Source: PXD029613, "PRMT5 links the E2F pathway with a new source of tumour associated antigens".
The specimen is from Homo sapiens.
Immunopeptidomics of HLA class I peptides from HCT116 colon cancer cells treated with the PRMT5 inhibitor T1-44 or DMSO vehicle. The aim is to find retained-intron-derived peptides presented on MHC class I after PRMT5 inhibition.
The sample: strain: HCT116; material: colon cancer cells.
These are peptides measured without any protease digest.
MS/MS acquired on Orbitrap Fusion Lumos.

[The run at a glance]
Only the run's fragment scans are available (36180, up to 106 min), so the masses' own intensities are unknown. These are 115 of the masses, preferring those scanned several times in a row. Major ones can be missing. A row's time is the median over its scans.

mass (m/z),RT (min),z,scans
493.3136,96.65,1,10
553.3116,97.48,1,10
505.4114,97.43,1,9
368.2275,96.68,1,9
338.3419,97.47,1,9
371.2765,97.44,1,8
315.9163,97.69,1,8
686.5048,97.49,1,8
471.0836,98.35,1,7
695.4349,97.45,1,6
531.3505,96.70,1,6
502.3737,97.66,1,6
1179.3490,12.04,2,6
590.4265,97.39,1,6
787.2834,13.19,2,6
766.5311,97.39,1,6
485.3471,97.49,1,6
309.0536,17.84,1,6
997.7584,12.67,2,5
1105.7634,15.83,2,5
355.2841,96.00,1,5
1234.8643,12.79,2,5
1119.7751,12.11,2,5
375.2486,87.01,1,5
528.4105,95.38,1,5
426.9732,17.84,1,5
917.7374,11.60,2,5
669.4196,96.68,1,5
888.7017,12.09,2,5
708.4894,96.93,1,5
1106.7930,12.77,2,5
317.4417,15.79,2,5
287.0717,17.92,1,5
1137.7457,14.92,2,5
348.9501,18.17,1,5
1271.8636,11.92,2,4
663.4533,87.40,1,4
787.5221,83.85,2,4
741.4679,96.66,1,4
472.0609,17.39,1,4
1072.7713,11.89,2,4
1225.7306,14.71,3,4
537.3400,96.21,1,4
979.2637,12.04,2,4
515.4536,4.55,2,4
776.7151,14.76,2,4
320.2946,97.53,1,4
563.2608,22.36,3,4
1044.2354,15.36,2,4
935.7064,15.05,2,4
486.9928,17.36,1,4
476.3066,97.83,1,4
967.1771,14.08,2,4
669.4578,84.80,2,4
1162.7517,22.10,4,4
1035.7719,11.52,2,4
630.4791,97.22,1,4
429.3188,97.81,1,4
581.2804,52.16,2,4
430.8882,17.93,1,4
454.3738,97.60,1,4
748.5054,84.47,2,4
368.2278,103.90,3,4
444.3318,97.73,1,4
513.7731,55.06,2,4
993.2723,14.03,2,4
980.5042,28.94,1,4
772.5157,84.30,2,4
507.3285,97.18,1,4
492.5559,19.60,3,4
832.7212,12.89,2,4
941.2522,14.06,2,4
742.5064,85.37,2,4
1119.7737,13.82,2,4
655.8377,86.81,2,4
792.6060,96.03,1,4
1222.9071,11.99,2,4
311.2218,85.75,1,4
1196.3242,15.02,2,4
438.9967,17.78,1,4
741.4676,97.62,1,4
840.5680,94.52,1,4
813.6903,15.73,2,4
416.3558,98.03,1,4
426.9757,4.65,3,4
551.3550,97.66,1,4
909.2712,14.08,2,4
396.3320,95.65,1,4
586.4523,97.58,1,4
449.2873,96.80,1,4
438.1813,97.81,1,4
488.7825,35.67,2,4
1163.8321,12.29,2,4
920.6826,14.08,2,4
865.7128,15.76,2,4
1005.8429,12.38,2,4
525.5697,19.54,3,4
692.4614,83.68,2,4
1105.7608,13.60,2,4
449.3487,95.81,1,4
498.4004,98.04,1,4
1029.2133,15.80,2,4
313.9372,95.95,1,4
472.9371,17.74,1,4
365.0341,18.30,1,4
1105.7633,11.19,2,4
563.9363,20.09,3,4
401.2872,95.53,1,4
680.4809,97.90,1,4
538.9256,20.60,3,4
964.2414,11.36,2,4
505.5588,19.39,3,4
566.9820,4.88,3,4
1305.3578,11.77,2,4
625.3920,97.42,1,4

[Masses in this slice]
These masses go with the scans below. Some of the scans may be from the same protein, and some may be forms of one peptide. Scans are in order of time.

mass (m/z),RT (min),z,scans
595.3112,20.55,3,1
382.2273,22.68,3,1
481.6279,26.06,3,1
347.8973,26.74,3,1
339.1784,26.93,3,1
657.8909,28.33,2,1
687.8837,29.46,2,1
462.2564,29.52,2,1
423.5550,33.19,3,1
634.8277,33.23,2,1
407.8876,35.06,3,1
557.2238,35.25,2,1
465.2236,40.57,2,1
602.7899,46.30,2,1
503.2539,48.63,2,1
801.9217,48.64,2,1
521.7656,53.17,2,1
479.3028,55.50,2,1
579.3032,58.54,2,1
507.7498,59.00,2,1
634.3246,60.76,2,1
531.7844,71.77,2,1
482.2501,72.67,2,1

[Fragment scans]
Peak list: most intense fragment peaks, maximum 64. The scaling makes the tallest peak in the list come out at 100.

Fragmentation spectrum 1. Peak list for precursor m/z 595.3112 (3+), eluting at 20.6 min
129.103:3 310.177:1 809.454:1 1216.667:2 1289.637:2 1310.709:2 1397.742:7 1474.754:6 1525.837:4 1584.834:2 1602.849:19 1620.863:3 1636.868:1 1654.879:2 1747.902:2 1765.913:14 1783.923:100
Peptide: [Acetyl]-SEKSGQSTKAKDGKKY 0.99
Fragment annotation:
129.103 3 n/a
310.177 1 y(2)
809.454 1 y(7)
1216.667 2 n/a
1289.637 2 b(12)
1310.709 2 y(12)
1397.742 7 y(13)
1474.754 6 b(14)
1525.837 4 y(14)
1584.834 2 b(15)-H2O
1602.849 19 b(15)
1620.863 3 n/a
1636.868 1 y(15)-H2O
1654.879 2 y(15)
1747.902 2 n/a
1765.913 14 n/a
1783.923 100 p

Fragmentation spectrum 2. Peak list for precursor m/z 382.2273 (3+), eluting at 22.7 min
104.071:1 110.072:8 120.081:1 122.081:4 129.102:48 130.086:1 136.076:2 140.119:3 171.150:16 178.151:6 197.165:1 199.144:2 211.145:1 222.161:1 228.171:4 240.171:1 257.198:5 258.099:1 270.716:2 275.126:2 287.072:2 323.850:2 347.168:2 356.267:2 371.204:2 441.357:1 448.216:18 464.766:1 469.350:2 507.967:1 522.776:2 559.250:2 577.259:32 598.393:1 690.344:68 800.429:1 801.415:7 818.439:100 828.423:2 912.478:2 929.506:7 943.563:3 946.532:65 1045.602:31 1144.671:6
Peptide: VVKKIETRDG 0.99
Fragment annotation:
104.071 1 n/a
110.072 8 n/a
120.081 1 n/a
122.081 4 n/a
129.102 48 n/a
130.086 1 n/a
136.076 2 n/a
140.119 3 n/a
171.150 16 a(2)
178.151 6 n/a
197.165 1 n/a
199.144 2 b(2)
211.145 1 n/a
222.161 1 n/a
228.171 4 b(4)^2+
240.171 1 n/a
257.198 5 internal KK
258.099 1 n/a
270.716 2 n/a
275.126 2 n/a
287.072 2 n/a
323.850 2 n/a
347.168 2 y(3)
356.267 2 internal VKK
371.204 2 n/a
441.357 1 n/a
448.216 18 y(4)
464.766 1 y(8)-H2O^2+
469.350 2 internal VKKI
507.967 1 n/a
522.776 2 n/a
559.250 2 y(5)-H2O
577.259 32 y(5)
598.393 1 n/a
690.344 68 y(6)
800.429 1 y(7)-H2O
801.415 7 y(7)-NH3
818.439 100 y(7)
828.423 2 n/a
912.478 2 n/a
929.506 7 y(8)-NH3
943.563 3 n/a
946.532 65 y(8)
1045.602 31 y(9)
1144.671 6 p

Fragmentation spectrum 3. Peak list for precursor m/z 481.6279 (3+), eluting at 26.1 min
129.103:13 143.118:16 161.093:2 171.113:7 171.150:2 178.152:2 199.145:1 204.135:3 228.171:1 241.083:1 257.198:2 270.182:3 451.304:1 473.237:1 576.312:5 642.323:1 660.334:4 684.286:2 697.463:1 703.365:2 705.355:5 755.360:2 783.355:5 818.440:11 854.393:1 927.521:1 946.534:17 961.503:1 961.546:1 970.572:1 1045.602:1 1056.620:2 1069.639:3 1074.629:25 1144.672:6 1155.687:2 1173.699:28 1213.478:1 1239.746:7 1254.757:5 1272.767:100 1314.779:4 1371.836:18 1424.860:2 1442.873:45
Peptide: AVVVKKIETRDGK 0.99
Fragment annotation:
129.103 13 y(1)-H2O
143.118 16 a(2)
161.093 2 n/a
171.113 7 b(2)
171.150 2 internal VV-CO
178.152 2 n/a
199.145 1 internal VV
204.135 3 y(2)
228.171 1 internal VK
241.083 1 n/a
257.198 2 internal KK
270.182 3 b(3)
451.304 1 n/a
473.237 1 n/a
576.312 5 y(5)
642.323 1 n/a
660.334 4 n/a
684.286 2 n/a
697.463 1 n/a
703.365 2 n/a
705.355 5 y(6)
755.360 2 n/a
783.355 5 n/a
818.440 11 y(7)
854.393 1 n/a
927.521 1 n/a
946.534 17 y(8)
961.503 1 n/a
961.546 1 n/a
970.572 1 n/a
1045.602 1 n/a
1056.620 2 y(9)-H2O
1069.639 3 n/a
1074.629 25 y(9)
1144.672 6 n/a
1155.687 2 y(10)-H2O
1173.699 28 y(10)
1213.478 1 n/a
1239.746 7 b(11)
1254.757 5 y(11)-H2O
1272.767 100 y(11)
1314.779 4 n/a
1371.836 18 y(12)
1424.860 2 n/a
1442.873 45 p

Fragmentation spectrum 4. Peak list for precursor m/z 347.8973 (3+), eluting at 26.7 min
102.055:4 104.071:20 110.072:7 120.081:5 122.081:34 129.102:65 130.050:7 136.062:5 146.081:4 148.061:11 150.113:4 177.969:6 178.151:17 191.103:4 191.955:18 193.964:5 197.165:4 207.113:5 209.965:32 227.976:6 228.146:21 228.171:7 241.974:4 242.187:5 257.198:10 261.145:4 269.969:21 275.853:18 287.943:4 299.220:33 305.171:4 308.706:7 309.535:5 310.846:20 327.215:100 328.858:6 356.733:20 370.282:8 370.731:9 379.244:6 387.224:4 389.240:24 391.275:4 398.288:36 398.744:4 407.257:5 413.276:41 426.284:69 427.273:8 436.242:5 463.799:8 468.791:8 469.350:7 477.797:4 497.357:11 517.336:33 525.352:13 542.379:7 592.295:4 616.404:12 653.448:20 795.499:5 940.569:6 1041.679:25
Peptide: RAVVVKKIE 0.99
Fragment annotation:
102.055 4 E immonium
104.071 20 n/a
110.072 7 n/a
120.081 5 n/a
122.081 34 n/a
129.102 65 n/a
130.050 7 y(1)-H2O
136.062 5 n/a
146.081 4 n/a
148.061 11 y(1)
150.113 4 n/a
177.969 6 n/a
178.151 17 n/a
191.103 4 n/a
191.955 18 n/a
193.964 5 n/a
197.165 4 n/a
207.113 5 n/a
209.965 32 n/a
227.976 6 n/a
228.146 21 b(2)
228.171 7 n/a
241.974 4 n/a
242.187 5 n/a
257.198 10 n/a
261.145 4 y(2)
269.969 21 n/a
275.853 18 n/a
287.943 4 n/a
299.220 33 a(3)
305.171 4 n/a
308.706 7 y(5)^2+
309.535 5 n/a
310.846 20 n/a
327.215 100 b(3)
328.858 6 n/a
356.733 20 n/a
370.282 8 internal KKI
370.731 9 n/a
379.244 6 n/a
387.224 4 n/a
389.240 24 y(3)
391.275 4 b(7)^2+
398.288 36 a(4)
398.744 4 n/a
407.257 5 n/a
413.276 41 n/a
426.284 69 b(4)
427.273 8 n/a
436.242 5 n/a
463.799 8 n/a
468.791 8 n/a
469.350 7 internal VKKI
477.797 4 n/a
497.357 11 a(5)
517.336 33 y(4)
525.352 13 b(5)
542.379 7 n/a
592.295 4 n/a
616.404 12 y(5)
653.448 20 b(6)
795.499 5 n/a
940.569 6 n/a
1041.679 25 p

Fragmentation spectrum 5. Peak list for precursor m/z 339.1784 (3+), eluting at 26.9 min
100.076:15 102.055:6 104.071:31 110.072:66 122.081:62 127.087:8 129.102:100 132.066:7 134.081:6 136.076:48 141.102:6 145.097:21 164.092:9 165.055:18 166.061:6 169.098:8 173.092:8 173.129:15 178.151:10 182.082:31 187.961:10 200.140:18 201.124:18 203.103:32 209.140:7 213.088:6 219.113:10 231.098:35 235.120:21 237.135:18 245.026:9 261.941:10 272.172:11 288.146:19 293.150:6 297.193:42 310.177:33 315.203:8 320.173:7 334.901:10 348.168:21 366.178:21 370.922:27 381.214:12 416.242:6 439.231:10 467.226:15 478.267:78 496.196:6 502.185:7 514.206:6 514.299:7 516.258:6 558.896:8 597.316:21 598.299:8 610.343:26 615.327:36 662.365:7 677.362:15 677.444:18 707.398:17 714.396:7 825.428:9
Peptide: ATEVHPAKY 0.99
Fragment annotation:
100.076 15 n/a
102.055 6 E immonium
104.071 31 n/a
110.072 66 H immonium
122.081 62 n/a
127.087 8 n/a
129.102 100 n/a
132.066 7 n/a
134.081 6 n/a
136.076 48 Y immonium
141.102 6 n/a
145.097 21 a(2)
164.092 9 n/a
165.055 18 n/a
166.061 6 n/a
169.098 8 n/a
173.092 8 b(2)
173.129 15 n/a
178.151 10 n/a
182.082 31 y(1)
187.961 10 n/a
200.140 18 n/a
201.124 18 n/a
203.103 32 n/a
209.140 7 n/a
213.088 6 n/a
219.113 10 n/a
231.098 35 n/a
235.120 21 n/a
237.135 18 n/a
245.026 9 n/a
261.941 10 n/a
272.172 11 n/a
288.146 19 n/a
293.150 6 y(2)-NH3
297.193 42 internal PAK
310.177 33 y(2)
315.203 8 n/a
320.173 7 n/a
334.901 10 n/a
348.168 21 internal EVH-H2O
366.178 21 internal EVH
370.922 27 n/a
381.214 12 y(3)
416.242 6 n/a
439.231 10 n/a
467.226 15 internal TEVH
478.267 78 y(4)
496.196 6 n/a
502.185 7 n/a
514.206 6 n/a
514.299 7 n/a
516.258 6 n/a
558.896 8 n/a
597.316 21 n/a
598.299 8 y(5)-NH3
610.343 26 n/a
615.327 36 y(5)
662.365 7 n/a
677.362 15 n/a
677.444 18 n/a
707.398 17 n/a
714.396 7 y(6)
825.428 9 y(7)-H2O

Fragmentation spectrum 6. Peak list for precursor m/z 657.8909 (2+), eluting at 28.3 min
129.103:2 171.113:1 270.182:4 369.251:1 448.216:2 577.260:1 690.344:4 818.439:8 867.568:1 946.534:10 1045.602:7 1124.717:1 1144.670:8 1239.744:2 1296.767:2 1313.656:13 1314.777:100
Relative to scan 3, the neutral mass is about 128.09 Da lighter. The peaks in common include that scan's b(2), b(3) and b(11). Moved by the same mass: scan 3's y(5) to 448.216 (y(4) here), y(6) to 577.260 (y(5) here), y(7) to 690.344 (y(6) here), y(8) to 818.439 (y(7) here), y(9) to 946.534 (y(8) here).
Peptide: AVVVKKIETRDG 0.99
Fragment annotation:
129.103 2 n/a
171.113 1 b(2)
270.182 4 b(3)
369.251 1 b(4)
448.216 2 y(4)
577.260 1 y(5)
690.344 4 y(6)
818.439 8 y(7)
867.568 1 b(8)
946.534 10 y(8)
1045.602 7 y(9)
1124.717 1 b(10)
1144.670 8 y(10)
1239.744 2 b(11)
1296.767 2 n/a
1313.656 13 n/a
1314.777 100 p

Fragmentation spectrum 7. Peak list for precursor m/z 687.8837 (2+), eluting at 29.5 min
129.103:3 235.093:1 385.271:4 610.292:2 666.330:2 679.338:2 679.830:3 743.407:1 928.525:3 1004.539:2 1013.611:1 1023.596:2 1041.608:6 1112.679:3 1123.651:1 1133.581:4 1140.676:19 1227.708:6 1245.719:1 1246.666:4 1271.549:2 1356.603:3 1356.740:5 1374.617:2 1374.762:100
Peptide: KIETRDGKLVSE 0.99
Fragment annotation:
129.103 3 n/a
235.093 1 y(2)
385.271 4 n/a
610.292 2 n/a
666.330 2 n/a
679.338 2 n/a
679.830 3 n/a
743.407 1 b(6)
928.525 3 b(8)
1004.539 2 y(9)
1013.611 1 a(9)
1023.596 2 b(9)-H2O
1041.608 6 b(9)
1112.679 3 a(10)
1123.651 1 b(10)-NH3
1133.581 4 y(10)
1140.676 19 b(10)
1227.708 6 b(11)
1245.719 1 n/a
1246.666 4 y(11)
1271.549 2 n/a
1356.603 3 n/a
1356.740 5 n/a
1374.617 2 n/a
1374.762 100 p

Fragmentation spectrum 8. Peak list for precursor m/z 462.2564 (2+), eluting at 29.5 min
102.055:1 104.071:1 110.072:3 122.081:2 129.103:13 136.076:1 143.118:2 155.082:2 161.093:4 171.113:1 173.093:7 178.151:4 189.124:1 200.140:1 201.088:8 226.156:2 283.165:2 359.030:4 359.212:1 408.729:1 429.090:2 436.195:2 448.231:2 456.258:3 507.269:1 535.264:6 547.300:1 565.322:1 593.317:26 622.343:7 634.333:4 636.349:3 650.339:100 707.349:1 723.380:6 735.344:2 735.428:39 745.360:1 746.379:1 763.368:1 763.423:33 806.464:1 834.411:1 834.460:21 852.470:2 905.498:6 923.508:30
Peptide: AHRIDGLAA 0.85; else RELGHGALA 0.10
The fragments do not clearly separate these candidates.
Fragment annotation (first sequence):
102.055 1 n/a
104.071 1 n/a
110.072 3 H immonium
122.081 2 n/a
129.103 13 n/a
136.076 1 n/a
143.118 2 internal GL-CO
155.082 2 n/a
161.093 4 y(2)
171.113 1 internal GL
173.093 7 n/a
178.151 4 n/a
189.124 1 n/a
200.140 1 n/a
201.088 8 n/a
226.156 2 n/a
283.165 2 n/a
359.030 4 n/a
359.212 1 n/a
408.729 1 b(8)-H2O^2+
429.090 2 n/a
436.195 2 n/a
448.231 2 n/a
456.258 3 n/a
507.269 1 n/a
535.264 6 n/a
547.300 1 n/a
565.322 1 a(5)
593.317 26 b(5)
622.343 7 a(6)
634.333 4 n/a
636.349 3 n/a
650.339 100 b(6)
707.349 1 n/a
723.380 6 n/a
735.344 2 n/a
735.428 39 a(7)
745.360 1 n/a
746.379 1 n/a
763.368 1 n/a
763.423 33 b(7)
806.464 1 a(8)
834.411 1 n/a
834.460 21 b(8)
852.470 2 y(8)
905.498 6 n/a
923.508 30 p

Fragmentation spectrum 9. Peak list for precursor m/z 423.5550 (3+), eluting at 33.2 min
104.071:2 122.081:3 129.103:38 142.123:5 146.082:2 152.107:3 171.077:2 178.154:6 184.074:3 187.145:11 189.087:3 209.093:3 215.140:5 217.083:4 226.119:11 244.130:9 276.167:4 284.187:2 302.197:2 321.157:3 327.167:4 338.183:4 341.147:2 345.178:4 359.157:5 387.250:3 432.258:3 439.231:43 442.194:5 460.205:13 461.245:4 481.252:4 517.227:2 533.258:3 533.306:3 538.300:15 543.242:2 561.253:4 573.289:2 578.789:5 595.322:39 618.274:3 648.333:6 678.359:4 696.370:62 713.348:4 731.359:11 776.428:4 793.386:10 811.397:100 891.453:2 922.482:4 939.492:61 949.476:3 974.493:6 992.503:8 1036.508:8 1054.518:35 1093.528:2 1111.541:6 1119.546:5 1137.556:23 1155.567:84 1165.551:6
Peptide: LTDKDTGVTRY 0.99
Fragment annotation:
104.071 2 n/a
122.081 3 n/a
129.103 38 n/a
142.123 5 n/a
146.082 2 n/a
152.107 3 n/a
171.077 2 n/a
178.154 6 n/a
184.074 3 n/a
187.145 11 a(2)
189.087 3 internal TD-CO
209.093 3 n/a
215.140 5 b(2)
217.083 4 internal TD
226.119 11 n/a
244.130 9 internal DK
276.167 4 n/a
284.187 2 n/a
302.197 2 n/a
321.157 3 y(2)-NH3
327.167 4 internal TDK-H2O
338.183 4 y(2)
341.147 2 n/a
345.178 4 internal TDK
359.157 5 internal DKD
387.250 3 n/a
432.258 3 n/a
439.231 43 y(3)
442.194 5 n/a
460.205 13 internal TDKD
461.245 4 y(8)-H2O^2+
481.252 4 n/a
517.227 2 n/a
533.258 3 n/a
533.306 3 n/a
538.300 15 y(4)
543.242 2 n/a
561.253 4 n/a
573.289 2 b(5)
578.789 5 n/a
595.322 39 y(5)
618.274 3 n/a
648.333 6 n/a
678.359 4 y(6)-H2O
696.370 62 y(6)
713.348 4 b(7)-H2O
731.359 11 b(7)
776.428 4 n/a
793.386 10 y(7)-H2O
811.397 100 y(7)
891.453 2 n/a
922.482 4 n/a
939.492 61 y(8)
949.476 3 n/a
974.493 6 n/a
992.503 8 n/a
1036.508 8 y(9)-H2O
1054.518 35 y(9)
1093.528 2 n/a
1111.541 6 n/a
1119.546 5 n/a
1137.556 23 y(10)-H2O
1155.567 84 y(10)
1165.551 6 n/a

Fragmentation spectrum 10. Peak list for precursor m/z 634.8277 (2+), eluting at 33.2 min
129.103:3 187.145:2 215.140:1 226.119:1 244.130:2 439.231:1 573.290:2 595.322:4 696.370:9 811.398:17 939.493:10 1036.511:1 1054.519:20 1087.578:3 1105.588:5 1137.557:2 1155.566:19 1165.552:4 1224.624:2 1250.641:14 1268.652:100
The same neutral mass as scan 9, at another charge and at about the same time. Recurring here: that scan's b(5), y(3), y(5), y(6), y(7), y(8), y(9) and y(10).
Peptide: LTDKDTGVTRY 0.99
Fragment annotation:
129.103 3 n/a
187.145 2 a(2)
215.140 1 b(2)
226.119 1 n/a
244.130 2 internal DK
439.231 1 y(3)
573.290 2 b(5)
595.322 4 y(5)
696.370 9 y(6)
811.398 17 y(7)
939.493 10 y(8)
1036.511 1 y(9)-H2O
1054.519 20 y(9)
1087.578 3 b(10)
1105.588 5 n/a
1137.557 2 y(10)-H2O
1155.566 19 y(10)
1165.552 4 n/a
1224.624 2 n/a
1250.641 14 n/a
1268.652 100 p

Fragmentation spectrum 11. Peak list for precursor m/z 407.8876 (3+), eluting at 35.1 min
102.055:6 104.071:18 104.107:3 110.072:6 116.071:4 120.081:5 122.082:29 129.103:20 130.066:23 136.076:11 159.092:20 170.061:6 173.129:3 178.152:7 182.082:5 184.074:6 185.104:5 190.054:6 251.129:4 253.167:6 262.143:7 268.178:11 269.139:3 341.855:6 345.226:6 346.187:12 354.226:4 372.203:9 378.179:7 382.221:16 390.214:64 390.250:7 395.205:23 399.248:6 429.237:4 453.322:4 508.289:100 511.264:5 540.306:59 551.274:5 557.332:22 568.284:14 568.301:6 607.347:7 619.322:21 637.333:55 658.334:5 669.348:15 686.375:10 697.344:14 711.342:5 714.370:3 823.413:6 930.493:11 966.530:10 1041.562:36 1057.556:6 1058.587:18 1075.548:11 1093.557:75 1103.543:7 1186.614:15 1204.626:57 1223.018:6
Peptide: KRNWEIRGY 0.99
Fragment annotation:
102.055 6 E immonium
104.071 18 n/a
104.107 3 n/a
110.072 6 n/a
116.071 4 n/a
120.081 5 n/a
122.082 29 n/a
129.103 20 n/a
130.066 23 n/a
136.076 11 Y immonium
159.092 20 W immonium
170.061 6 n/a
173.129 3 n/a
178.152 7 n/a
182.082 5 y(1)
184.074 6 n/a
185.104 5 n/a
190.054 6 n/a
251.129 4 n/a
253.167 6 n/a
262.143 7 n/a
268.178 11 b(2)-NH3
269.139 3 n/a
341.855 6 n/a
345.226 6 n/a
346.187 12 n/a
354.226 4 n/a
372.203 9 n/a
378.179 7 y(3)-NH3
382.221 16 b(3)-NH3
390.214 64 n/a
390.250 7 n/a
395.205 23 y(3)
399.248 6 b(3)
429.237 4 n/a
453.322 4 n/a
508.289 100 y(4)
511.264 5 n/a
540.306 59 n/a
551.274 5 n/a
557.332 22 n/a
568.284 14 n/a
568.301 6 b(4)-NH3
607.347 7 n/a
619.322 21 y(5)-H2O
637.333 55 y(5)
658.334 5 n/a
669.348 15 n/a
686.375 10 a(5)
697.344 14 b(5)-NH3
711.342 5 n/a
714.370 3 b(5)
823.413 6 y(6)
930.493 11 n/a
966.530 10 b(7)-NH3
1041.562 36 n/a
1057.556 6 n/a
1058.587 18 n/a
1075.548 11 y(8)-H2O
1093.557 75 y(8)
1103.543 7 n/a
1186.614 15 n/a
1204.626 57 n/a
1223.018 6 n/a

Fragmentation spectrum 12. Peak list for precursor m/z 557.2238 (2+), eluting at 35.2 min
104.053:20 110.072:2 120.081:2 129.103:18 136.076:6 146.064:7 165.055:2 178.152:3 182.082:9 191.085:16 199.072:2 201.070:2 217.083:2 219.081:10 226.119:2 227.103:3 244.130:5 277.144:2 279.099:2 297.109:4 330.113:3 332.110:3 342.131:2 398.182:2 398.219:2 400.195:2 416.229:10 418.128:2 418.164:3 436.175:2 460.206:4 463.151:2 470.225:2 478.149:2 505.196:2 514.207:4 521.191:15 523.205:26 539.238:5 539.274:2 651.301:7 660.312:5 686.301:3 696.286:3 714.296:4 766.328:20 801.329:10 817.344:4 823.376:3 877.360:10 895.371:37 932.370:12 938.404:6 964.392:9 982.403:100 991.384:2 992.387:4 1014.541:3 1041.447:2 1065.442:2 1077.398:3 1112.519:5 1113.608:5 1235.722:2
Peptide: not identified

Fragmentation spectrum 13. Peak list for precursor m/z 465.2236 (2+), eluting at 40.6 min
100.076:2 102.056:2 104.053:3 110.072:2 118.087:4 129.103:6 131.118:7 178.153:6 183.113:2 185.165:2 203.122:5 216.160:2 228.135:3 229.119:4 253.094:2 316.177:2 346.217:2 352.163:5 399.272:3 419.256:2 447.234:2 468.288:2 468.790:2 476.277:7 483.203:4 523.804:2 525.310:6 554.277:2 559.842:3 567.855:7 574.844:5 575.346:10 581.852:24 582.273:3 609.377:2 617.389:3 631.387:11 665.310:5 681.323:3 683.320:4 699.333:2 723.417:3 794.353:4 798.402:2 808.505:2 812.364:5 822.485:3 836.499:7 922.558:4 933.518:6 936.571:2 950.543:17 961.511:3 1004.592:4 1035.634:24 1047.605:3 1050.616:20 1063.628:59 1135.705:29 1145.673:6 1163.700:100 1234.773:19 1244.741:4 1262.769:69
Peptide: MVDHVTEV 0.90
Fragment annotation:
100.076 2 y(1)-H2O
102.056 2 E immonium
104.053 3 M immonium
110.072 2 H immonium
118.087 4 y(1)
129.103 6 n/a
131.118 7 n/a
178.153 6 n/a
183.113 2 n/a
185.165 2 n/a
203.122 5 a(2)
216.160 2 n/a
228.135 3 n/a
229.119 4 y(2)-H2O
253.094 2 n/a
316.177 2 n/a
346.217 2 n/a
352.163 5 n/a
399.272 3 n/a
419.256 2 n/a
447.234 2 n/a
468.288 2 n/a
468.790 2 n/a
476.277 7 n/a
483.203 4 b(4)
523.804 2 n/a
525.310 6 n/a
554.277 2 a(5)
559.842 3 n/a
567.855 7 n/a
574.844 5 n/a
575.346 10 n/a
581.852 24 n/a
582.273 3 b(5)
609.377 2 n/a
617.389 3 n/a
631.387 11 n/a
665.310 5 b(6)-H2O
681.323 3 y(6)-H2O
683.320 4 b(6)
699.333 2 y(6)
723.417 3 n/a
794.353 4 b(7)-H2O
798.402 2 y(7)
808.505 2 n/a
812.364 5 b(7)
822.485 3 n/a
836.499 7 n/a
922.558 4 n/a
933.518 6 n/a
936.571 2 n/a
950.543 17 n/a
961.511 3 n/a
1004.592 4 n/a
1035.634 24 n/a
1047.605 3 n/a
1050.616 20 n/a
1063.628 59 n/a
1135.705 29 n/a
1145.673 6 n/a
1163.700 100 n/a
1234.773 19 n/a
1244.741 4 n/a
1262.769 69 n/a

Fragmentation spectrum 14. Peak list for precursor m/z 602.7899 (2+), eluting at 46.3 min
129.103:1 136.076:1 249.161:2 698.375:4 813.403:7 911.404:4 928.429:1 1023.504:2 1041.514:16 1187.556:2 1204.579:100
Peptide: YIDDRGFRY 0.99
Fragment annotation:
129.103 1 n/a
136.076 1 Y immonium
249.161 2 a(2)
698.375 4 y(5)
813.403 7 y(6)
911.404 4 y(7)-NH3
928.429 1 y(7)
1023.504 2 b(8)
1041.514 16 y(8)
1187.556 2 n/a
1204.579 100 p

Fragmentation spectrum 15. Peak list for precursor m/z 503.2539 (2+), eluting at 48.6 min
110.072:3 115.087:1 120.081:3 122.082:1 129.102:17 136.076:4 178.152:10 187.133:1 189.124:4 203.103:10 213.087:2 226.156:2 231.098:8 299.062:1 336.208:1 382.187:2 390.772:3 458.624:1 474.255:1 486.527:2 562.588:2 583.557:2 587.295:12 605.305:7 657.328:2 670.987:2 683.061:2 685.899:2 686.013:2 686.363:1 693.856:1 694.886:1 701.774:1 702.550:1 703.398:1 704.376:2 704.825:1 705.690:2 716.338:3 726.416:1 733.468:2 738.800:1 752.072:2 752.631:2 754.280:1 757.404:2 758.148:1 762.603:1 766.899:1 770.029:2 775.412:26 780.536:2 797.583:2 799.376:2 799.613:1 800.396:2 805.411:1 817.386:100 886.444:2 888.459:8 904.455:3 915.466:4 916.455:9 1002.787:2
Peptide: TEARFPDVA 0.99
Fragment annotation:
110.072 3 n/a
115.087 1 n/a
120.081 3 F immonium
122.082 1 n/a
129.102 17 n/a
136.076 4 n/a
178.152 10 n/a
187.133 1 n/a
189.124 4 y(2)
203.103 10 a(2)
213.087 2 b(2)-H2O
226.156 2 n/a
231.098 8 b(2)
299.062 1 n/a
336.208 1 n/a
382.187 2 n/a
390.772 3 n/a
458.624 1 n/a
474.255 1 n/a
486.527 2 n/a
562.588 2 n/a
583.557 2 n/a
587.295 12 b(5)-H2O
605.305 7 b(5)
657.328 2 n/a
670.987 2 n/a
683.061 2 n/a
685.899 2 n/a
686.013 2 n/a
686.363 1 y(6)-H2O
693.856 1 n/a
694.886 1 n/a
701.774 1 n/a
702.550 1 n/a
703.398 1 n/a
704.376 2 y(6)
704.825 1 n/a
705.690 2 n/a
716.338 3 n/a
726.416 1 n/a
733.468 2 n/a
738.800 1 n/a
752.072 2 n/a
752.631 2 n/a
754.280 1 n/a
757.404 2 y(7)-H2O
758.148 1 n/a
762.603 1 n/a
766.899 1 n/a
770.029 2 n/a
775.412 26 y(7)
780.536 2 n/a
797.583 2 n/a
799.376 2 b(7)-H2O
799.613 1 n/a
800.396 2 n/a
805.411 1 n/a
817.386 100 b(7)
886.444 2 y(8)-H2O
888.459 8 a(8)
904.455 3 y(8)
915.466 4 n/a
916.455 9 b(8)
1002.787 2 n/a

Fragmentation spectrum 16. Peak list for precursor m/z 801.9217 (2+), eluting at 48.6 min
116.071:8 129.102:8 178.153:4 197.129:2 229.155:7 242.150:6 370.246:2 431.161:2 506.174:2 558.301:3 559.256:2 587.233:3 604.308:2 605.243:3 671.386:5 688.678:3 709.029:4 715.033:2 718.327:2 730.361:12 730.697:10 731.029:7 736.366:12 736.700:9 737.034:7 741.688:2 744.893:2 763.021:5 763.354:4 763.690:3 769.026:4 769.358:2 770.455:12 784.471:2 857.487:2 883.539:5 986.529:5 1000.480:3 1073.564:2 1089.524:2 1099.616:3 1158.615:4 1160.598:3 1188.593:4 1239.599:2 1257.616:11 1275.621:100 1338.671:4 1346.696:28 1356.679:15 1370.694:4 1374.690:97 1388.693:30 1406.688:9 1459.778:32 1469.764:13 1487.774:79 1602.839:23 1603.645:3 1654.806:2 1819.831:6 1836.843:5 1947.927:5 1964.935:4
Peptide: TRDGKLVSESSDVLP 0.99
Fragment annotation:
116.071 8 y(1)
129.102 8 n/a
178.153 4 n/a
197.129 2 n/a
229.155 7 y(2)
242.150 6 n/a
370.246 2 n/a
431.161 2 n/a
506.174 2 n/a
558.301 3 b(5)
559.256 2 n/a
587.233 3 n/a
604.308 2 n/a
605.243 3 n/a
671.386 5 b(6)
688.678 3 n/a
709.029 4 n/a
715.033 2 n/a
718.327 2 n/a
730.361 12 n/a
730.697 10 n/a
731.029 7 n/a
736.366 12 n/a
736.700 9 n/a
737.034 7 n/a
741.688 2 n/a
744.893 2 n/a
763.021 5 n/a
763.354 4 n/a
763.690 3 n/a
769.026 4 n/a
769.358 2 n/a
770.455 12 b(7)
784.471 2 n/a
857.487 2 b(8)
883.539 5 n/a
986.529 5 b(9)
1000.480 3 n/a
1073.564 2 b(10)
1089.524 2 n/a
1099.616 3 n/a
1158.615 4 n/a
1160.598 3 b(11)
1188.593 4 n/a
1239.599 2 n/a
1257.616 11 b(12)-H2O
1275.621 100 b(12)
1338.671 4 n/a
1346.696 28 a(13)
1356.679 15 b(13)-H2O
1370.694 4 n/a
1374.690 97 b(13)
1388.693 30 n/a
1406.688 9 n/a
1459.778 32 a(14)
1469.764 13 b(14)-H2O
1487.774 79 b(14)
1602.839 23 p
1603.645 3 n/a
1654.806 2 n/a
1819.831 6 n/a
1836.843 5 n/a
1947.927 5 n/a
1964.935 4 n/a

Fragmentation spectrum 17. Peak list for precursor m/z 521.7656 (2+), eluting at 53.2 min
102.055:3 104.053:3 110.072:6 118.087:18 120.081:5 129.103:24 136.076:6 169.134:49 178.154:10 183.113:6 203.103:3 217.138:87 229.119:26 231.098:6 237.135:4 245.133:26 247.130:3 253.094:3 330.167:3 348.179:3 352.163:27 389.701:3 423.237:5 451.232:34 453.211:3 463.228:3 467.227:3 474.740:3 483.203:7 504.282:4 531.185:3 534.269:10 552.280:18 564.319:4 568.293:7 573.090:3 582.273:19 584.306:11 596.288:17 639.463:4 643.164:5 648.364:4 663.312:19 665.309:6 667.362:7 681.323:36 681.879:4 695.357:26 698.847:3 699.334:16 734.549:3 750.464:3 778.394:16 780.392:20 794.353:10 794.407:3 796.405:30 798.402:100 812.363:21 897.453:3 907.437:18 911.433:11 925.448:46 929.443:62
Relative to scan 13, the neutral mass is about 113.08 Da heavier. Recurring here: that scan's y(1), y(6) and y(7). Moved by the same mass: that scan's b(4) to 596.288 (b(5) here), b(5) to 695.357 (b(6) here), b(6) to 796.405 (b(7) here), b(7) to 925.448 (b(8) here).
Peptide: LMVDHVTEV 0.99
Fragment annotation:
102.055 3 E immonium
104.053 3 M immonium
110.072 6 H immonium
118.087 18 y(1)
120.081 5 n/a
129.103 24 n/a
136.076 6 n/a
169.134 49 n/a
178.154 10 n/a
183.113 6 n/a
203.103 3 internal TE-CO
217.138 87 a(2)
229.119 26 y(2)-H2O
231.098 6 internal TE
237.135 4 internal HV
245.133 26 b(2)
247.130 3 y(2)
253.094 3 internal DH
330.167 3 y(3)-H2O
348.179 3 y(3)
352.163 27 internal VDH
389.701 3 b(7)-H2O^2+
423.237 5 n/a
451.232 34 internal VDHV
453.211 3 internal DHVT
463.228 3 b(8)^2+
467.227 3 internal HVTE
474.740 3 n/a
483.203 7 internal MVDH
504.282 4 n/a
531.185 3 n/a
534.269 10 n/a
552.280 18 n/a
564.319 4 n/a
568.293 7 a(5)
573.090 3 n/a
582.273 19 n/a
584.306 11 y(5)
596.288 17 b(5)
639.463 4 n/a
643.164 5 n/a
648.364 4 n/a
663.312 19 n/a
665.309 6 n/a
667.362 7 a(6)
681.323 36 y(6)-H2O
681.879 4 n/a
695.357 26 b(6)
698.847 3 n/a
699.334 16 y(6)
734.549 3 n/a
750.464 3 n/a
778.394 16 b(7)-H2O
780.392 20 y(7)-H2O
794.353 10 n/a
794.407 3 n/a
796.405 30 b(7)
798.402 100 y(7)
812.363 21 n/a
897.453 3 a(8)
907.437 18 b(8)-H2O
911.433 11 y(8)-H2O
925.448 46 b(8)
929.443 62 y(8)

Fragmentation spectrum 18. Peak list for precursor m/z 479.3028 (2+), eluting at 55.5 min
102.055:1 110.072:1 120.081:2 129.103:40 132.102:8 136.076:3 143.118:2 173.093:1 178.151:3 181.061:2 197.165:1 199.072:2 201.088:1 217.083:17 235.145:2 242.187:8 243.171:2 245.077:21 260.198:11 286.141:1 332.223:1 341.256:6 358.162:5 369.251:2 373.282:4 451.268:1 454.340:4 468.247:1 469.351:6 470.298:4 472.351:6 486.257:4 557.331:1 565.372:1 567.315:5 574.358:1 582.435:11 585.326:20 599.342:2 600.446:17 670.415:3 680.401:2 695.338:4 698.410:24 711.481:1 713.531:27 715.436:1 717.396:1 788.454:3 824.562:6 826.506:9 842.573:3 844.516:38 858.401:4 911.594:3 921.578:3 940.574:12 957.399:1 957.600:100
Peptide: DELKVLKI 0.99
Fragment annotation:
102.055 1 E immonium
110.072 1 n/a
120.081 2 n/a
129.103 40 n/a
132.102 8 y(1)
136.076 3 n/a
143.118 2 n/a
173.093 1 n/a
178.151 3 n/a
181.061 2 n/a
197.165 1 n/a
199.072 2 n/a
201.088 1 n/a
217.083 17 a(2)
235.145 2 n/a
242.187 8 y(2)-H2O
243.171 2 y(2)-NH3
245.077 21 b(2)
260.198 11 y(2)
286.141 1 n/a
332.223 1 n/a
341.256 6 internal LKV
358.162 5 b(3)
369.251 2 n/a
373.282 4 y(3)
451.268 1 n/a
454.340 4 y(4)-H2O
468.247 1 b(4)-H2O
469.351 6 internal KVLK
470.298 4 p-H2O^2+
472.351 6 y(4)
486.257 4 b(4)
557.331 1 a(5)
565.372 1 n/a
567.315 5 b(5)-H2O
574.358 1 n/a
582.435 11 n/a
585.326 20 b(5)
599.342 2 n/a
600.446 17 y(5)
670.415 3 a(6)
680.401 2 b(6)-H2O
695.338 4 n/a
698.410 24 b(6)
711.481 1 n/a
713.531 27 y(6)
715.436 1 n/a
717.396 1 n/a
788.454 3 n/a
824.562 6 y(7)-H2O
826.506 9 b(7)
842.573 3 y(7)
844.516 38 n/a
858.401 4 n/a
911.594 3 n/a
921.578 3 n/a
940.574 12 n/a
957.399 1 n/a
957.600 100 p

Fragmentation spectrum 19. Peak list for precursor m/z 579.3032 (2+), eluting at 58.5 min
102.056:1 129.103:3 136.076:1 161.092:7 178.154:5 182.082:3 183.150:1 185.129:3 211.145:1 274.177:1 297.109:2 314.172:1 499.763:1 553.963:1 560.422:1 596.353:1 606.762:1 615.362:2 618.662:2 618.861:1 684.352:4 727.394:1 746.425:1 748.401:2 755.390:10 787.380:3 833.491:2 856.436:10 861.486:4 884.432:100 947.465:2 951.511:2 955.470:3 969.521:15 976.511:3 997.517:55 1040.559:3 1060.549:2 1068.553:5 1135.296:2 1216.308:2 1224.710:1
Peptide: PLDRAMAELAA 0.99
Fragment annotation:
102.056 1 E immonium
129.103 3 n/a
136.076 1 n/a
161.092 7 y(2)
178.154 5 n/a
182.082 3 n/a
183.150 1 a(2)
185.129 3 internal LA
211.145 1 b(2)
274.177 1 y(3)
297.109 2 n/a
314.172 1 internal AEL
499.763 1 n/a
553.963 1 n/a
560.422 1 n/a
596.353 1 n/a
606.762 1 n/a
615.362 2 n/a
618.662 2 n/a
618.861 1 n/a
684.352 4 b(6)
727.394 1 a(7)
746.425 1 n/a
748.401 2 n/a
755.390 10 b(7)
787.380 3 n/a
833.491 2 n/a
856.436 10 a(8)
861.486 4 n/a
884.432 100 b(8)
947.465 2 y(9)
951.511 2 n/a
955.470 3 n/a
969.521 15 a(9)
976.511 3 n/a
997.517 55 b(9)
1040.559 3 a(10)
1060.549 2 y(10)
1068.553 5 b(10)
1135.296 2 n/a
1216.308 2 n/a
1224.710 1 n/a

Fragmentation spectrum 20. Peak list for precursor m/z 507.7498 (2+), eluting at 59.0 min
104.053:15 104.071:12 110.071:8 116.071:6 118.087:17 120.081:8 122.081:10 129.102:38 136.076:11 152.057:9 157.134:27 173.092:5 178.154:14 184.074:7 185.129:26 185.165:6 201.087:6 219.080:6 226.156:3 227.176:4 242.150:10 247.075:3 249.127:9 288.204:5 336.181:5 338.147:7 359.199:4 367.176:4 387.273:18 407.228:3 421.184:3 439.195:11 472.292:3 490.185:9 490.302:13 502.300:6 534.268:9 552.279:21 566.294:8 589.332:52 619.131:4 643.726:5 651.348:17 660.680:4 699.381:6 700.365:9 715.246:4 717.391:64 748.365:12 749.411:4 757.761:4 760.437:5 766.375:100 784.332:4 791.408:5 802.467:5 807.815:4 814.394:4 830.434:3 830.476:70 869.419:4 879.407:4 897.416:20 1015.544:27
Peptide: AEHTLVDMV 0.99
Fragment annotation:
104.053 15 M immonium
104.071 12 n/a
110.071 8 H immonium
116.071 6 n/a
118.087 17 y(1)
120.081 8 n/a
122.081 10 n/a
129.102 38 n/a
136.076 11 n/a
152.057 9 n/a
157.134 27 n/a
173.092 5 a(2)
178.154 14 n/a
184.074 7 n/a
185.129 26 n/a
185.165 6 n/a
201.087 6 b(2)
219.080 6 n/a
226.156 3 n/a
227.176 4 n/a
242.150 10 n/a
247.075 3 n/a
249.127 9 y(2)
288.204 5 n/a
336.181 5 n/a
338.147 7 b(3)
359.199 4 n/a
367.176 4 n/a
387.273 18 n/a
407.228 3 n/a
421.184 3 b(4)-H2O
439.195 11 b(4)
472.292 3 n/a
490.185 9 n/a
490.302 13 n/a
502.300 6 n/a
534.268 9 b(5)-H2O
552.279 21 b(5)
566.294 8 n/a
589.332 52 n/a
619.131 4 n/a
643.726 5 n/a
651.348 17 b(6)
660.680 4 n/a
699.381 6 n/a
700.365 9 n/a
715.246 4 n/a
717.391 64 n/a
748.365 12 b(7)-H2O
749.411 4 n/a
757.761 4 n/a
760.437 5 n/a
766.375 100 b(7)
784.332 4 n/a
791.408 5 n/a
802.467 5 n/a
807.815 4 n/a
814.394 4 n/a
830.434 3 n/a
830.476 70 n/a
869.419 4 a(8)
879.407 4 b(8)-H2O
897.416 20 b(8)
1015.544 27 n/a

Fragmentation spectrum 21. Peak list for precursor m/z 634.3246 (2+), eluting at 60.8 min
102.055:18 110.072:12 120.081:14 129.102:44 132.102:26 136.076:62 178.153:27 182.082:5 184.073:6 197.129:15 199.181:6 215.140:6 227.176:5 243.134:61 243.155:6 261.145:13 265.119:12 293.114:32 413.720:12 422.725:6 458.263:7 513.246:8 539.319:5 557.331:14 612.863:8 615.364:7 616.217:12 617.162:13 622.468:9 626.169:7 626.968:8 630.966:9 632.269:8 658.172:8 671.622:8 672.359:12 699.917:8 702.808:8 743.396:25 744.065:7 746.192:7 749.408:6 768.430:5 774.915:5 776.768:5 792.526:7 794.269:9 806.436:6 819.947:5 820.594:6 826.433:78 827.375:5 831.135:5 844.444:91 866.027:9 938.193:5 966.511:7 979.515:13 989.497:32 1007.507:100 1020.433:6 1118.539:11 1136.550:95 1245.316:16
Peptide: KTLDVDATYEI 0.99
Fragment annotation:
102.055 18 E immonium
110.072 12 n/a
120.081 14 n/a
129.102 44 n/a
132.102 26 y(1)
136.076 62 Y immonium
178.153 27 n/a
182.082 5 n/a
184.073 6 n/a
197.129 15 internal TL-H2O
199.181 6 n/a
215.140 6 internal TL
227.176 5 n/a
243.134 61 y(2)-H2O
243.155 6 n/a
261.145 13 y(2)
265.119 12 internal TY
293.114 32 internal YE
413.720 12 b(8)-H2O^2+
422.725 6 b(8)^2+
458.263 7 b(4)
513.246 8 n/a
539.319 5 b(5)-H2O
557.331 14 b(5)
612.863 8 n/a
615.364 7 n/a
616.217 12 n/a
617.162 13 n/a
622.468 9 n/a
626.169 7 n/a
626.968 8 n/a
630.966 9 n/a
632.269 8 n/a
658.172 8 n/a
671.622 8 n/a
672.359 12 b(6)
699.917 8 n/a
702.808 8 n/a
743.396 25 b(7)
744.065 7 n/a
746.192 7 n/a
749.408 6 n/a
768.430 5 n/a
774.915 5 n/a
776.768 5 n/a
792.526 7 n/a
794.269 9 n/a
806.436 6 n/a
819.947 5 n/a
820.594 6 n/a
826.433 78 b(8)-H2O
827.375 5 n/a
831.135 5 n/a
844.444 91 b(8)
866.027 9 n/a
938.193 5 n/a
966.511 7 n/a
979.515 13 a(9)
989.497 32 b(9)-H2O
1007.507 100 b(9)
1020.433 6 n/a
1118.539 11 b(10)-H2O
1136.550 95 b(10)
1245.316 16 n/a

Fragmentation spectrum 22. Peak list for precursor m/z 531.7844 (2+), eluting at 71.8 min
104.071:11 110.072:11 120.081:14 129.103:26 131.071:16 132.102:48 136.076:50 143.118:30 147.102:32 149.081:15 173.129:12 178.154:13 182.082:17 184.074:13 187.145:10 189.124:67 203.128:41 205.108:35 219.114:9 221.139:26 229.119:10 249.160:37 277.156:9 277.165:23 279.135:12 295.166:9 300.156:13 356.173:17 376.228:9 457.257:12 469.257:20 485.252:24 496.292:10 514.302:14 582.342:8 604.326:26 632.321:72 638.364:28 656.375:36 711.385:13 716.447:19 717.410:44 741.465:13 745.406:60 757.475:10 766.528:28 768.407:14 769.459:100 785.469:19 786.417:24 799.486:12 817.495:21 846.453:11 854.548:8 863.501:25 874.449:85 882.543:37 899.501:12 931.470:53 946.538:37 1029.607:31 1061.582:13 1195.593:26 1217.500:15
Peptide: YLAHFIEGL 0.99
Fragment annotation:
104.071 11 n/a
110.072 11 H immonium
120.081 14 F immonium
129.103 26 n/a
131.071 16 n/a
132.102 48 y(1)
136.076 50 Y immonium
143.118 30 n/a
147.102 32 n/a
149.081 15 n/a
173.129 12 n/a
178.154 13 n/a
182.082 17 n/a
184.074 13 n/a
187.145 10 n/a
189.124 67 y(2)
203.128 41 n/a
205.108 35 n/a
219.114 9 n/a
221.139 26 n/a
229.119 10 n/a
249.160 37 a(2)
277.156 9 b(2)
277.165 23 n/a
279.135 12 n/a
295.166 9 n/a
300.156 13 y(3)-H2O
356.173 17 internal AHF
376.228 9 n/a
457.257 12 a(4)
469.257 20 internal LAHF
485.252 24 b(4)
496.292 10 n/a
514.302 14 n/a
582.342 8 n/a
604.326 26 a(5)
632.321 72 b(5)
638.364 28 n/a
656.375 36 n/a
711.385 13 n/a
716.447 19 n/a
717.410 44 a(6)
741.465 13 n/a
745.406 60 b(6)
757.475 10 n/a
766.528 28 n/a
768.407 14 y(7)-H2O
769.459 100 n/a
785.469 19 n/a
786.417 24 y(7)
799.486 12 n/a
817.495 21 n/a
846.453 11 a(7)
854.548 8 n/a
863.501 25 n/a
874.449 85 b(7)
882.543 37 n/a
899.501 12 y(8)
931.470 53 b(8)
946.538 37 n/a
1029.607 31 n/a
1061.582 13 n/a
1195.593 26 n/a
1217.500 15 n/a

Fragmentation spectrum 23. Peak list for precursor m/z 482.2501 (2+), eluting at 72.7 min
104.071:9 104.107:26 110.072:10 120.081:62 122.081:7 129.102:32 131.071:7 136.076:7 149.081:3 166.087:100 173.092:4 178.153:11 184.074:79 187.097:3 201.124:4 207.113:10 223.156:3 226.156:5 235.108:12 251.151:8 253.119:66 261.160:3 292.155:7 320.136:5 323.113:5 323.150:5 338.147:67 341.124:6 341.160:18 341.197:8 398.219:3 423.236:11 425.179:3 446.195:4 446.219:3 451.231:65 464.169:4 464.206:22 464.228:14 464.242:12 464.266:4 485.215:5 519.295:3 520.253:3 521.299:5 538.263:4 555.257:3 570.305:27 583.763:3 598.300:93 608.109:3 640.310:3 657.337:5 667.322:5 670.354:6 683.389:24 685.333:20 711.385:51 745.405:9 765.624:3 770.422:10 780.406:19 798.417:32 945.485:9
Peptide: AEHIFLSF 0.98
Fragment annotation:
104.071 9 n/a
104.107 26 n/a
110.072 10 H immonium
120.081 62 F immonium
122.081 7 n/a
129.102 32 n/a
131.071 7 n/a
136.076 7 n/a
149.081 3 n/a
166.087 100 y(1)
173.092 4 a(2)
178.153 11 n/a
184.074 79 n/a
187.097 3 n/a
201.124 4 internal LS
207.113 10 n/a
223.156 3 internal HI-CO
226.156 5 n/a
235.108 12 y(2)-H2O
251.151 8 internal HI
253.119 66 y(2)
261.160 3 internal IF
292.155 7 n/a
320.136 5 b(3)-H2O
323.113 5 n/a
323.150 5 n/a
338.147 67 b(3)
341.124 6 n/a
341.160 18 n/a
341.197 8 n/a
398.219 3 internal HIF
423.236 11 a(4)
425.179 3 n/a
446.195 4 n/a
446.219 3 n/a
451.231 65 b(4)
464.169 4 n/a
464.206 22 n/a
464.228 14 n/a
464.242 12 n/a
464.266 4 n/a
485.215 5 n/a
519.295 3 n/a
520.253 3 n/a
521.299 5 n/a
538.263 4 n/a
555.257 3 n/a
570.305 27 a(5)
583.763 3 n/a
598.300 93 b(5)
608.109 3 n/a
640.310 3 n/a
657.337 5 n/a
667.322 5 n/a
670.354 6 n/a
683.389 24 a(6)
685.333 20 n/a
711.385 51 b(6)
745.405 9 y(6)-H2O
765.624 3 n/a
770.422 10 a(7)
780.406 19 b(7)-H2O
798.417 32 b(7)
945.485 9 n/a

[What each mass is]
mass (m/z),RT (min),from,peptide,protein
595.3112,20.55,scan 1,[Acetyl]-SEKSGQSTKAKDGKKY,PRRC2C
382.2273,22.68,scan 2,VVKKIETRDG,KRT8 (or a close relative)
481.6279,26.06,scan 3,AVVVKKIETRDGK,KRT8 (or a close relative)
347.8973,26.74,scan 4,RAVVVKKIE,KRT8 (or a close relative)
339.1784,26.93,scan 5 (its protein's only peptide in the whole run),ATEVHPAKY,ALPK2 (rests on one peptide)
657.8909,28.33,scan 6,AVVVKKIETRDG,KRT8 (or a close relative)
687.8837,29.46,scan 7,KIETRDGKLVSE,KRT8 (or a close relative)
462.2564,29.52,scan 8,AHRIDGLAA,-
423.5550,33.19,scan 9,LTDKDTGVTRY,MADD
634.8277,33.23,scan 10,LTDKDTGVTRY,MADD
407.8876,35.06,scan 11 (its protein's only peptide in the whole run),KRNWEIRGY,OSGIN2 (rests on one peptide)
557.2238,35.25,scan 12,not assigned,-
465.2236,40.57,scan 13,MVDHVTEV,SRA1
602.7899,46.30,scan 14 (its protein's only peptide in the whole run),YIDDRGFRY,ST14 (rests on one peptide)
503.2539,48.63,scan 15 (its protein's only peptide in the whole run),TEARFPDVA,RNF216 (rests on one peptide)
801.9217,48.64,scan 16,TRDGKLVSESSDVLP,KRT8 (or a close relative)
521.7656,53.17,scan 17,LMVDHVTEV,SRA1
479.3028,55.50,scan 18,DELKVLKI,TAF2
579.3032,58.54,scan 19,PLDRAMAELAA,GSN
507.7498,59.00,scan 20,AEHTLVDMV,GBF1
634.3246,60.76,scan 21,KTLDVDATYEI,LIG1
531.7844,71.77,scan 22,YLAHFIEGL,XPO4
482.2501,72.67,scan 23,AEHIFLSF,XPO4

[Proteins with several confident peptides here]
- Scans 2, 3, 4, 6, 7 and 16: 6 peptides of Keratin, type II cytoskeletal 8 (KRT8, P05787). These scans cover residues 459-482 of its 483 residues.
- Scans 13 and 17: 2 peptides of Steroid receptor RNA activator 1 (SRA1, Q9HD15). These scans cover residues 171-179 of its 224 residues.
- Scans 22 and 23: 2 peptides of Exportin-4 (XPO4, Q9C0E2). These scans cover residues 37-44 and 319-327 of its 1151 residues.